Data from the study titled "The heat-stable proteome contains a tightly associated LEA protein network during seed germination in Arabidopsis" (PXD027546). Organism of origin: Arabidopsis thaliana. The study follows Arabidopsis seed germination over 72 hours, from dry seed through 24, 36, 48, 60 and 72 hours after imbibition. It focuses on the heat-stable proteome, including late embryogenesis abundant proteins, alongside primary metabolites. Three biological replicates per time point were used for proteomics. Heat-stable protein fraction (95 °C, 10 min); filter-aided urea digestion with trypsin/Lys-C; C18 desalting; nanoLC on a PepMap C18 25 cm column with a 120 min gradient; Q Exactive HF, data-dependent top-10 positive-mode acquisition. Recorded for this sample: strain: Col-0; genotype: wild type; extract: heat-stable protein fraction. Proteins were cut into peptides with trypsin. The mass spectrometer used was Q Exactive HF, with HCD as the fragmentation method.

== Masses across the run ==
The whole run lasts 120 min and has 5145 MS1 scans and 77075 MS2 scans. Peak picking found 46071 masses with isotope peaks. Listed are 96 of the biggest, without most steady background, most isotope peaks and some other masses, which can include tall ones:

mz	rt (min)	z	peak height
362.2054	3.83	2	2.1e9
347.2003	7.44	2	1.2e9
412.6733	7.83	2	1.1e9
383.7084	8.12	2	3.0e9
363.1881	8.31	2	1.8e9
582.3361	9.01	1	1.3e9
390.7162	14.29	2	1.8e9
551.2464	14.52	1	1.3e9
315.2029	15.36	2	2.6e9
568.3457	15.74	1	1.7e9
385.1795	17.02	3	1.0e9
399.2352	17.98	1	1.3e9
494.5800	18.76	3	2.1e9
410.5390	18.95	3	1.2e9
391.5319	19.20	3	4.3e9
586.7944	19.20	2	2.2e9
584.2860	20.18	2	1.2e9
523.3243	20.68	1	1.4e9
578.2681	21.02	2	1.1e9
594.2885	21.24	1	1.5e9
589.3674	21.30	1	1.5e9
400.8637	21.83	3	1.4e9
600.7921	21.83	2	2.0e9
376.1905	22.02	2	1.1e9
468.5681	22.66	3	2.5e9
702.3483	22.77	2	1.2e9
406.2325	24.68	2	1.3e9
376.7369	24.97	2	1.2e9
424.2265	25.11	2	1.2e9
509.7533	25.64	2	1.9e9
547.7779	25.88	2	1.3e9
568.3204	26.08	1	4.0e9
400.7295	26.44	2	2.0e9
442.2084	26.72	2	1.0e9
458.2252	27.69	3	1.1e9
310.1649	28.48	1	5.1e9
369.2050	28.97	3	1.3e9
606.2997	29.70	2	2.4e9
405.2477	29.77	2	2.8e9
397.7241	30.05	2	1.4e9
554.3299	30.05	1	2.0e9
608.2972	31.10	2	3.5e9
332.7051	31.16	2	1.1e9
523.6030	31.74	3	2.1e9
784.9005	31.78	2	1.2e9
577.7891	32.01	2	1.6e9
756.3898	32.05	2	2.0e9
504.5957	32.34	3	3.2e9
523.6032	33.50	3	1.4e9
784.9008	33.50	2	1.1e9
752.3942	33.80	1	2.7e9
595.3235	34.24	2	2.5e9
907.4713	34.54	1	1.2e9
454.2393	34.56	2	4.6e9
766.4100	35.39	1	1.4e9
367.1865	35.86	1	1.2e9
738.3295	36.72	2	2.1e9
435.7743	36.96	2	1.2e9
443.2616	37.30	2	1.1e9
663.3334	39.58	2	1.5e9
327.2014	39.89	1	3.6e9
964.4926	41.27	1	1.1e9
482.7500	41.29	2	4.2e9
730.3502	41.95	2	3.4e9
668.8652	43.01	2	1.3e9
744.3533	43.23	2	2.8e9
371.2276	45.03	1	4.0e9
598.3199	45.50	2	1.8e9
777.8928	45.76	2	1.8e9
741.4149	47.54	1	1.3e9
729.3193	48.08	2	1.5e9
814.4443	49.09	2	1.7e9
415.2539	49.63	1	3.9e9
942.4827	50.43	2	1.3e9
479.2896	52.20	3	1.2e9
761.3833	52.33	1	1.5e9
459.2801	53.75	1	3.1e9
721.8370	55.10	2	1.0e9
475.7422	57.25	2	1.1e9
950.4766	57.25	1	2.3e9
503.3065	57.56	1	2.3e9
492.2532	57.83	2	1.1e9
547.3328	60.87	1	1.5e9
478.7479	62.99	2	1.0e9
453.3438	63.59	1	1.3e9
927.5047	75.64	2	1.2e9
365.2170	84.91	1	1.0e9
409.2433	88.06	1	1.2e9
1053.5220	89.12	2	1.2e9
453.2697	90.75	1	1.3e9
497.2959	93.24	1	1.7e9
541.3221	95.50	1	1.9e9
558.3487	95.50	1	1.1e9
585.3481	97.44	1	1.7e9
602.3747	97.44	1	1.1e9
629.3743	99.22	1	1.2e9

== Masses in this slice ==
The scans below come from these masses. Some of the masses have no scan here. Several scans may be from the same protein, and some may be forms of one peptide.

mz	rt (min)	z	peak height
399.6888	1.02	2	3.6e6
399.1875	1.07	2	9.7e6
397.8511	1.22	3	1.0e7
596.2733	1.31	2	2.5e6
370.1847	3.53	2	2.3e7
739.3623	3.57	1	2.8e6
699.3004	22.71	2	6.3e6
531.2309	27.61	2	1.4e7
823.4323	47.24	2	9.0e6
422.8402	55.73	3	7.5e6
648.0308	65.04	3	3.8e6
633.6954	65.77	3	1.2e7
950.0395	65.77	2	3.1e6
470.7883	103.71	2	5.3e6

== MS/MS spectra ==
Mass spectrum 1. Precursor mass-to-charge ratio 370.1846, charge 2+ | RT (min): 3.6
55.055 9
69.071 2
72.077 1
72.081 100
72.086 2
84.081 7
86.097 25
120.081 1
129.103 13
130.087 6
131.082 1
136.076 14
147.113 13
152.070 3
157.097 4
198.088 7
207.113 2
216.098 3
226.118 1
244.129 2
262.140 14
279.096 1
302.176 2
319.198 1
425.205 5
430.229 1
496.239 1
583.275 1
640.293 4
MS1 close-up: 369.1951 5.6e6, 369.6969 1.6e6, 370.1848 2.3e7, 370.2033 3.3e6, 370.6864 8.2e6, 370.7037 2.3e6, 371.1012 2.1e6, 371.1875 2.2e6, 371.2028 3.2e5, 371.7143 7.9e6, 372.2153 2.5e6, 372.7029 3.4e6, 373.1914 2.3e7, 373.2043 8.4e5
Matched peaks:
- 72.081: imm(V)
- 84.081: imm(K-NH3)
- 129.103: a2
- 130.087: y1-NH3
- 136.076: imm(Y)
- 147.113: y1
- 157.097: b2
- 198.088: GSA-H2O internal
- 216.098: GSA internal
- 226.118: b3-H2O
- 244.129: b3
- 262.140: y2
- 279.096: YD internal
- 425.205: y3
- 496.239: y4
- 583.275: y5
- 640.293: y6
Matches: {"VGSAYDK": "very high"}
From: Uncharacterized protein (C24_LOCUS20401, A0A5S9XZ69)

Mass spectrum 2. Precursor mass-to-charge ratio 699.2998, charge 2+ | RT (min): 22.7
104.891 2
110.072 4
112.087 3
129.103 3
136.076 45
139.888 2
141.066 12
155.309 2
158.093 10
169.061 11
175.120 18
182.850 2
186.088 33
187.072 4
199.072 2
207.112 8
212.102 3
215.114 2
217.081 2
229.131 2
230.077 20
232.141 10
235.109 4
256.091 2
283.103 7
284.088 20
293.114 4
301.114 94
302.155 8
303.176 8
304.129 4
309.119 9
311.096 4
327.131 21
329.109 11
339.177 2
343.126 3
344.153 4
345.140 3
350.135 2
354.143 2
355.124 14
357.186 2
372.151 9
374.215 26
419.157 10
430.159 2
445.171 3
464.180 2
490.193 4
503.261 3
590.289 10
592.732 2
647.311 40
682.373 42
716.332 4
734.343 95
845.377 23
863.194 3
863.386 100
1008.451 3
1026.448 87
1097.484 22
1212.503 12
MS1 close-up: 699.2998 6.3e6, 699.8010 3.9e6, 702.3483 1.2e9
Matched peaks:
- 112.087: imm(R-NH3)
- 136.076: imm(Y)
- 158.093: a2
- 169.061: b2-NH3
- 175.120: y1
- 186.088: b2
- 187.072: DA internal
- 199.072: ES-H2O internal
- 207.112: AY-CO internal
- 215.114: y2-NH3
- 217.081: ES internal
- 230.077: ND internal
- 232.141: y2
- 235.109: AY internal
- 283.103: b3-H2O
- 284.088: b3-NH3
- 293.114: YE internal
- 301.114: b3
- 303.176: y3
- 345.140: GSEA internal
- 350.135: DAY internal
- 354.143: b4-H2O
- 355.124: b4-NH3
- 357.186: y4-NH3
- 372.151: b4
- 374.215: y4
- 464.180: NDAY internal
- 503.261: y5
- 590.289: y6
- 647.311: y7
- 716.332: y8-H2O
- 734.343: y8
- 845.377: y9-H2O
- 863.386: y9
- 1026.448: y10
- 1097.484: y11
- 1212.503: y12
Matches: {"ANDAYESGSEAAGR": "very high"}
From: Uncharacterized protein (C24_LOCUS20401, A0A5S9XZ69)

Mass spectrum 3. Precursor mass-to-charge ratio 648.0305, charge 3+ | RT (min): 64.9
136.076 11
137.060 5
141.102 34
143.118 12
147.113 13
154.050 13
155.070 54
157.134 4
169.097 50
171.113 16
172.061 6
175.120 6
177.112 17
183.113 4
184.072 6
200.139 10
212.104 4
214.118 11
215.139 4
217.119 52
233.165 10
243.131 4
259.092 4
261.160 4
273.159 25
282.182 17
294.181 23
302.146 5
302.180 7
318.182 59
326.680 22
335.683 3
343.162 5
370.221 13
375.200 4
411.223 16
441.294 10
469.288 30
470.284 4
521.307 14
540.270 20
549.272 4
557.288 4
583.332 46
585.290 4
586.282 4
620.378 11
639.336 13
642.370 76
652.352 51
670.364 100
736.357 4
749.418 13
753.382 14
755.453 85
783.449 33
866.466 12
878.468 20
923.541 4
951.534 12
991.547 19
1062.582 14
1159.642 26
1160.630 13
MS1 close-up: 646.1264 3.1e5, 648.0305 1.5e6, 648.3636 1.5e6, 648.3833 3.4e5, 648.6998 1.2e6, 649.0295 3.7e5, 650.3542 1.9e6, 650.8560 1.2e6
Matched peaks:
- 147.113: y1
- 261.160: y4++
- 282.182: IPA internal
- 294.181: y2
- 302.180: y5-NH3++
- 326.680: b6-H2O++
- 335.683: b6++
- 343.162: EVN internal
- 370.221: b3
- 411.223: PAIE internal
- 441.294: a4
- 469.288: b4
- 521.307: y4
- 540.270: PAIEE internal
- 583.332: b5
- 620.378: y5
- 639.336: PAIEEV internal
- 642.370: a6
- 652.352: b6-H2O
- 670.364: b6
- 749.418: y6
- 755.453: a7
- 783.449: b7
- 878.468: y7
- 923.541: a9
- 951.534: b9
- 991.547: y8
- 1062.582: y9
- 1159.642: y10
Matches: {"(carb)-RIGVNSIPAIEEVNIFK": "high"}
From: Basic transcription factor 3 (BTF3, Q9SMW7)

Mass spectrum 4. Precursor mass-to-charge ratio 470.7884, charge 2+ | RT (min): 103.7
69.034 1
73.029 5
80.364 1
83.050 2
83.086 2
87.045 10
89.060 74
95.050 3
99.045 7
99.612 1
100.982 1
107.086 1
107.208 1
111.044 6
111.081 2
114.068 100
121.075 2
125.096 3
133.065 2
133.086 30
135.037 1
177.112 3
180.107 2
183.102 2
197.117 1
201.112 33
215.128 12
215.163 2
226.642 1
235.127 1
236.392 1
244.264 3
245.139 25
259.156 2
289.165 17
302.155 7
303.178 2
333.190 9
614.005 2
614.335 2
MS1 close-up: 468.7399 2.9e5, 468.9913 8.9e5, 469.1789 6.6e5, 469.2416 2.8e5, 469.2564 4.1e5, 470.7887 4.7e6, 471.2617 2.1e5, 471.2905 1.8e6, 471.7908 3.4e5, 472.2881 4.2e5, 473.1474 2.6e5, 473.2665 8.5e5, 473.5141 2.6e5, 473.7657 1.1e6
Matched peaks: -
Matches: no confident match

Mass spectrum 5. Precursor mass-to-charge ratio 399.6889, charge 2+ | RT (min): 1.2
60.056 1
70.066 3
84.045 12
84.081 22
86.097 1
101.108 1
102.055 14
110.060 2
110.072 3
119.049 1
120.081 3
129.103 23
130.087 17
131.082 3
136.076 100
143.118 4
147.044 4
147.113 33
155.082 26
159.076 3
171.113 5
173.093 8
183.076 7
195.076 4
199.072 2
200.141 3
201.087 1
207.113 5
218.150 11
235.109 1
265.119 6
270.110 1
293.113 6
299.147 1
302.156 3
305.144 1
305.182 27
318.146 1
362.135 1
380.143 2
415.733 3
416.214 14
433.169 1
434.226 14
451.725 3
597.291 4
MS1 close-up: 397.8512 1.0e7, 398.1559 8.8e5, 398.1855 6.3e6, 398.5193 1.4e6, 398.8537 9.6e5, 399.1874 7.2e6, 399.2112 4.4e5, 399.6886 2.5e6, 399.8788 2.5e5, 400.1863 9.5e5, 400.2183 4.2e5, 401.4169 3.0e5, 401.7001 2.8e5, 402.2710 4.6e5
Matched peaks:
- 84.045: imm(E-H2O)
- 84.081: imm(K-NH3)
- 101.108: imm(K)
- 102.055: a1
- 129.103: y1-H2O
- 130.087: y1-NH3
- 131.082: SA-CO internal
- 136.076: imm(Y)
- 147.113: y1
- 159.076: SA internal
- 173.093: a2
- 183.076: b2-H2O
- 200.141: y2-H2O
- 201.087: b2
- 207.113: AY-CO internal
- 218.150: y2
- 235.109: AY internal
- 265.119: YE-CO internal
- 293.113: YE internal
- 299.147: y5++
- 305.182: y3
- 362.135: YES-H2O internal
- 380.143: YES internal
- 416.214: y4-H2O
- 434.226: y4
- 597.291: y5
Matches: {"EAYESAK at M+1": "very high"}
From: Uncharacterized protein (C24_LOCUS20401, A0A5S9XZ69)

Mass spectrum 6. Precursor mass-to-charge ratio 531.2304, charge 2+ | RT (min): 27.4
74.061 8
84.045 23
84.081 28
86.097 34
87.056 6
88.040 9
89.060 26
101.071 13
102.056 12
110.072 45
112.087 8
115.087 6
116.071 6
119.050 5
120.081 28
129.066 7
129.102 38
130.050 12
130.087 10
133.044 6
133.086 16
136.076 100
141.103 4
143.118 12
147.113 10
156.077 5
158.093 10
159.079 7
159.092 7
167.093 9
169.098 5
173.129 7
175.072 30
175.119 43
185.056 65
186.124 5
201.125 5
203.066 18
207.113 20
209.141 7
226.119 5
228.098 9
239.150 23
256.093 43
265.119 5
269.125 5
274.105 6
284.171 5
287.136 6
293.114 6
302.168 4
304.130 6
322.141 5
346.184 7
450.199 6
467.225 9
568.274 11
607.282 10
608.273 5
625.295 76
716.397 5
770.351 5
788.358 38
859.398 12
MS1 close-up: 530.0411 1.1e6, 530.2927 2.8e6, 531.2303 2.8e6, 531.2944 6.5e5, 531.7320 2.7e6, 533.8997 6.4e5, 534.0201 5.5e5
Matched peaks:
- 74.061: imm(T)
- 84.045: imm(E-H2O)
- 88.040: a1
- 102.056: imm(E)
- 112.087: imm(R-NH3)
- 136.076: imm(Y)
- 158.093: y1-NH3
- 175.072: a2
- 175.119: y1
- 185.056: b2-H2O
- 203.066: b2
- 256.093: b3-H2O
- 265.119: TY internal
- 274.105: b3
- 287.136: y2-NH3
- 293.114: YE internal
- 304.130: SAY-H2O internal
- 322.141: SAY internal
- 450.199: y3-NH3
- 467.225: y3
- 568.274: y4
- 607.282: y5-H2O
- 608.273: y5-NH3
- 625.295: y5
- 770.351: y6-H2O
- 788.358: y6
- 859.398: y7
Matches: {"DSAYGTYER": "very high"}
From: Uncharacterized protein (C24_LOCUS20401, A0A5S9XZ69)

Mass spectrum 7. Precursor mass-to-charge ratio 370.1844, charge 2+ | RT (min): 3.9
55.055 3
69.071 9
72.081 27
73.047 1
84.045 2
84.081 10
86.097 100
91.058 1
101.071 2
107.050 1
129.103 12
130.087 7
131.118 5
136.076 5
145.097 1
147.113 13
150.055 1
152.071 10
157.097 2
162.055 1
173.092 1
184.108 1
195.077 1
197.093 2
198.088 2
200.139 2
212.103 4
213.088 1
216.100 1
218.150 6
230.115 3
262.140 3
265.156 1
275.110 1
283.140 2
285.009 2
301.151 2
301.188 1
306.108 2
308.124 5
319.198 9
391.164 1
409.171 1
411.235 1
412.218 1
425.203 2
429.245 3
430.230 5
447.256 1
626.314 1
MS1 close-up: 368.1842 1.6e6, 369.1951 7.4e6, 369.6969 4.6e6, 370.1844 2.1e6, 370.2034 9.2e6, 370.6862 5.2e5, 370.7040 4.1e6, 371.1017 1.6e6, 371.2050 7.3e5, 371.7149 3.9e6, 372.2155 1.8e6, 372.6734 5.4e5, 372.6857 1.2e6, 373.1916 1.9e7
The same precursor as scan 1 and at about the same time. The peaks in common include scan 1's b2, y1, y2 and y3.
Matched peaks:
- 72.081: imm(V)
- 84.081: imm(K-NH3)
- 129.103: a2
- 130.087: y1-NH3
- 136.076: imm(Y)
- 147.113: y1
- 157.097: b2
- 262.140: y2
- 283.140: y5-H2O++
- 425.203: y3
Matches: {"VGSAYDK": "high"}
From: Uncharacterized protein (C24_LOCUS20401, A0A5S9XZ69)

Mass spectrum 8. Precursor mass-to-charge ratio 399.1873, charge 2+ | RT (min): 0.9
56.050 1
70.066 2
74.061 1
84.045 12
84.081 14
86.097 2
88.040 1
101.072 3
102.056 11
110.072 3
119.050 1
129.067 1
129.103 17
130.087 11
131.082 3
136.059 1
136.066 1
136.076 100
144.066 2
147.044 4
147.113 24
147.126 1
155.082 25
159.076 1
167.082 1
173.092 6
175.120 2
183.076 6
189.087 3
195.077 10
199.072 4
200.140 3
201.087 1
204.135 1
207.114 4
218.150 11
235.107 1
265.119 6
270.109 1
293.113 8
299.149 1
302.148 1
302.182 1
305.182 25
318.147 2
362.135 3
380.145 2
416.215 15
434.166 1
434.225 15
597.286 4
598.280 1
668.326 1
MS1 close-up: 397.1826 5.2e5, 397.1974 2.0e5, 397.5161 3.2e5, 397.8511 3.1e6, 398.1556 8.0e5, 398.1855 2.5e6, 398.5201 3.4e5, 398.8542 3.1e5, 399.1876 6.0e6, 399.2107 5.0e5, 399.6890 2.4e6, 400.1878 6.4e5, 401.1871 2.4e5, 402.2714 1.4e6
Matched peaks:
- 84.045: imm(E-H2O)
- 84.081: imm(K-NH3)
- 102.056: a1
- 129.103: y1-H2O
- 130.087: y1-NH3
- 131.082: SA-CO internal
- 136.076: imm(Y)
- 147.113: y1
- 159.076: SA internal
- 173.092: a2
- 183.076: b2-H2O
- 200.140: y2-H2O
- 201.087: b2
- 207.114: AY-CO internal
- 218.150: y2
- 235.107: AY internal
- 265.119: YE-CO internal
- 293.113: YE internal
- 299.149: y5++
- 305.182: y3
- 362.135: YES-H2O internal
- 380.145: YES internal
- 416.215: y4-H2O
- 434.225: y4
- 597.286: y5
- 668.326: y6
Matches: {"EAYESAK": "high"}
From: Uncharacterized protein (C24_LOCUS20401, A0A5S9XZ69)

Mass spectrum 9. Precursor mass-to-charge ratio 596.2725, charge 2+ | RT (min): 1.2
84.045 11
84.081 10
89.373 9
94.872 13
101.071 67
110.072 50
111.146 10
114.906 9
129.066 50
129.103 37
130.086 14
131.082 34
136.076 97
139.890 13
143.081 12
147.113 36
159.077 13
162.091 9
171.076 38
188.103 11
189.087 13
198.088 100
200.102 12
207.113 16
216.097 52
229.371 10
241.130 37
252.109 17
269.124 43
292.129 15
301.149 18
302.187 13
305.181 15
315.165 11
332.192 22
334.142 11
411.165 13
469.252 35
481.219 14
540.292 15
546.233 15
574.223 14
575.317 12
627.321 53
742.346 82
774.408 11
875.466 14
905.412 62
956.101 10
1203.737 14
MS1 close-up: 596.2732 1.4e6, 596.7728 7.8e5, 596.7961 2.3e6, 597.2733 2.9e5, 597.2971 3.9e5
Matched peaks:
- 84.081: imm(K-NH3)
- 101.071: a2
- 110.072: imm(H)
- 129.066: b2
- 129.103: y1-H2O
- 130.086: y1-NH3
- 131.082: SA-CO internal
- 136.076: imm(Y)
- 147.113: y1
- 159.077: SA internal
- 188.103: a3
- 198.088: b3-H2O
- 216.097: b3
- 252.109: HN internal
- 269.124: b4-H2O
- 315.165: y3-NH3
- 332.192: y3
- 411.165: DSAH internal
- 469.252: y4
- 540.292: y5
- 627.321: y6
- 742.346: y7
- 905.412: y8
Matches: {"AGSAYDSAHNAK": "very high"}
From: Uncharacterized protein (C24_LOCUS20401, A0A5S9XZ69)

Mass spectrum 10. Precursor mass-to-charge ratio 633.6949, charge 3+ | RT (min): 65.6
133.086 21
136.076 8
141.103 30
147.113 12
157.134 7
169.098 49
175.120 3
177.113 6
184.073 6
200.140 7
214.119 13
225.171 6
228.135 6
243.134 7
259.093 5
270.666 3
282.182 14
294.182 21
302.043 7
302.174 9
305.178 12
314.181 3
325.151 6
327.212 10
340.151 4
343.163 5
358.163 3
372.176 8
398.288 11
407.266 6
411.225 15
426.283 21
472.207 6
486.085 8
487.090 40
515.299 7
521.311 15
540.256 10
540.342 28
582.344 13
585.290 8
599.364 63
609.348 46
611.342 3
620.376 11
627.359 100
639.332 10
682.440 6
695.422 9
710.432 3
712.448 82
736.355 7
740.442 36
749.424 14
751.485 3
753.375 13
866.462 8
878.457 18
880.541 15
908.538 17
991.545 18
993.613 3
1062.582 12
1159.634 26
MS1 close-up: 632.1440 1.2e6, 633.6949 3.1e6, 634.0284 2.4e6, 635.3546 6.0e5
Compared with scan 3, this peptide measures about 43.01 Da lighter. Shared peaks include that scan's y2, y4, y5, y6, y7, y8, y9 and y10. Moved by the same mass, divided by the ion's charge: that scan's b3 to 327.212, b4 to 426.283, b6 to 627.359, b6++ to 314.181, b7 to 740.442.
Matched peaks:
- 141.103: PA-CO internal
- 147.113: y1
- 169.098: PA internal
- 200.140: NI-CO internal
- 214.119: VN internal
- 228.135: NI internal
- 243.134: IE internal
- 259.093: EE internal
- 270.666: b5++
- 282.182: IPA internal
- 294.182: y2
- 302.174: y5-NH3++
- 305.178: b6-H2O++
- 314.181: b6++
- 325.151: EVN-H2O internal
- 327.212: b3
- 340.151: EEV-H2O internal
- 343.163: EVN internal
- 358.163: EEV internal
- 372.176: IEE internal
- 398.288: a4
- 407.266: y3
- 411.225: PAIE internal
- 426.283: b4
- 472.207: EEVN internal
- 521.311: y4
- 599.364: a6
- 609.348: b6-H2O
- 620.376: y5
- 627.359: b6
- 639.332: PAIEEV internal
- 712.448: a7
- 740.442: b7
- 749.424: y6
- 878.457: y7
- 880.541: a9
- 908.538: b9
- 991.545: y8
- 1062.582: y9
- 1159.634: y10
Matches: {"RIGVNSIPAIEEVNIFK": "very high"}
From: Basic transcription factor 3 (BTF3, Q9SMW7)

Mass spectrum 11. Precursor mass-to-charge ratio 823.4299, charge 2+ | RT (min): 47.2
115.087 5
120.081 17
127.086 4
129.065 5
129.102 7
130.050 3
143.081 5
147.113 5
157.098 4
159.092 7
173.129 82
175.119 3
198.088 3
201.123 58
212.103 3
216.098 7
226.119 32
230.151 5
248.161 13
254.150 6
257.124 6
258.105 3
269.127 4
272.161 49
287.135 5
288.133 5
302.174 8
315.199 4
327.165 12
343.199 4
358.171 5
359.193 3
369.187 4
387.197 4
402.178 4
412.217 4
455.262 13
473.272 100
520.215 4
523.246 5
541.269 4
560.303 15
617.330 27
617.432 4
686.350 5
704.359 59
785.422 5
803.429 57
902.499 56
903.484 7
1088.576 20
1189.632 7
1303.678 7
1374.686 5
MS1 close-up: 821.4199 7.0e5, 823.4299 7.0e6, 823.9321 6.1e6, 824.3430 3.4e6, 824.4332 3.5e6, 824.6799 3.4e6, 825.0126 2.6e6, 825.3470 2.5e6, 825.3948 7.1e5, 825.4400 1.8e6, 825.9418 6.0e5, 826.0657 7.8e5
Matched peaks:
- 115.087: AA-CO internal
- 129.102: y1-H2O
- 143.081: AA internal
- 147.113: y1
- 159.092: imm(W)
- 173.129: a2
- 198.088: NT-H2O internal
- 201.123: b2
- 216.098: NT internal
- 226.119: PQ internal
- 230.151: y2-H2O
- 248.161: y2
- 254.150: b3-H2O
- 257.124: AAN internal
- 269.127: ANT-H2O internal
- 272.161: b3
- 287.135: ANT internal
- 288.133: TW internal
- 327.165: PQT internal
- 343.199: b4
- 358.171: AANT internal
- 359.193: y3-NH3
- 402.178: NTW internal
- 455.262: y4-H2O
- 473.272: y4
- 541.269: b6-NH3
- 560.303: y5
- 617.330: y6
- 686.350: y7-H2O
- 704.359: y7
- 785.422: y8-H2O
- 803.429: y8
- 902.499: y9
- 1088.576: y10
- 1189.632: y11
- 1303.678: y12
Matches: {"SIAANTWVVSGSPQTK": "very high"}
From: Basic transcription factor 3 (BTF3, Q9SMW7)

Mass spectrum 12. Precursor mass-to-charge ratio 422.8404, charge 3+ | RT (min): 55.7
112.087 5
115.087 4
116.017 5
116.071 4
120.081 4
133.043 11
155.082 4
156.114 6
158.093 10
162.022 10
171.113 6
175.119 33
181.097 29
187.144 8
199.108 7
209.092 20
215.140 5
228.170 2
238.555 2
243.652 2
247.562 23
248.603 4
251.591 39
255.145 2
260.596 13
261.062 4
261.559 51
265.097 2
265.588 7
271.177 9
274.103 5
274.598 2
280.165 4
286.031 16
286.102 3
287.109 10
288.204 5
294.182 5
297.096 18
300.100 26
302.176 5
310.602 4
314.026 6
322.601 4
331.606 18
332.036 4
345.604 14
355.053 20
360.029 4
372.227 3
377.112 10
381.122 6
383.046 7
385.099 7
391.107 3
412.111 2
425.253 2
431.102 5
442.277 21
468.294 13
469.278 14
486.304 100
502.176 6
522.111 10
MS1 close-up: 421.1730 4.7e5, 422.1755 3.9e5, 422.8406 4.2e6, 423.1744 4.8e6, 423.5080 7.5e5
Matched peaks: -
Matches: none found

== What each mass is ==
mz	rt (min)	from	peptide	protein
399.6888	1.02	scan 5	EAYESAK at M+1	Uncharacterized protein (A0A5S9XZ69)
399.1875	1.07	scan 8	EAYESAK	Uncharacterized protein (A0A5S9XZ69)
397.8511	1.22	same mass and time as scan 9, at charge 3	AGSAYDSAHNAK	Uncharacterized protein (A0A5S9XZ69)
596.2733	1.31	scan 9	AGSAYDSAHNAK	Uncharacterized protein (A0A5S9XZ69)
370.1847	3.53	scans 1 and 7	VGSAYDK	Uncharacterized protein (A0A5S9XZ69)
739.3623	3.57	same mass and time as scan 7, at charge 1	VGSAYDK	Uncharacterized protein (A0A5S9XZ69)
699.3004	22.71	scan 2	ANDAYESGSEAAGR	Uncharacterized protein (A0A5S9XZ69)
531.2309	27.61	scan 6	DSAYGTYER	Uncharacterized protein (A0A5S9XZ69)
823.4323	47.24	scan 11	SIAANTWVVSGSPQTK	BTF3
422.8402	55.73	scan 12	unknown	-
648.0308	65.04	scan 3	(carb)-RIGVNSIPAIEEVNIFK	BTF3
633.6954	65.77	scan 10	RIGVNSIPAIEEVNIFK	BTF3
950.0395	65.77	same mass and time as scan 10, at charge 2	RIGVNSIPAIEEVNIFK	BTF3
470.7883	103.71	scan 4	unknown	-

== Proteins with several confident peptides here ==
- Scans 1, 2, 5, 6, 7, 8 and 9: 5 peptides of Uncharacterized protein (C24_LOCUS20401, A0A5S9XZ69). These scans cover residues 120-131, 189-195, 263-271, 305-318 and 343-349 of its 370 residues.
- Scans 3, 10 and 11: 2 peptides of Basic transcription factor 3 (BTF3, Q9SMW7). These scans cover residues 45-61 and 76-91 of its 165 residues.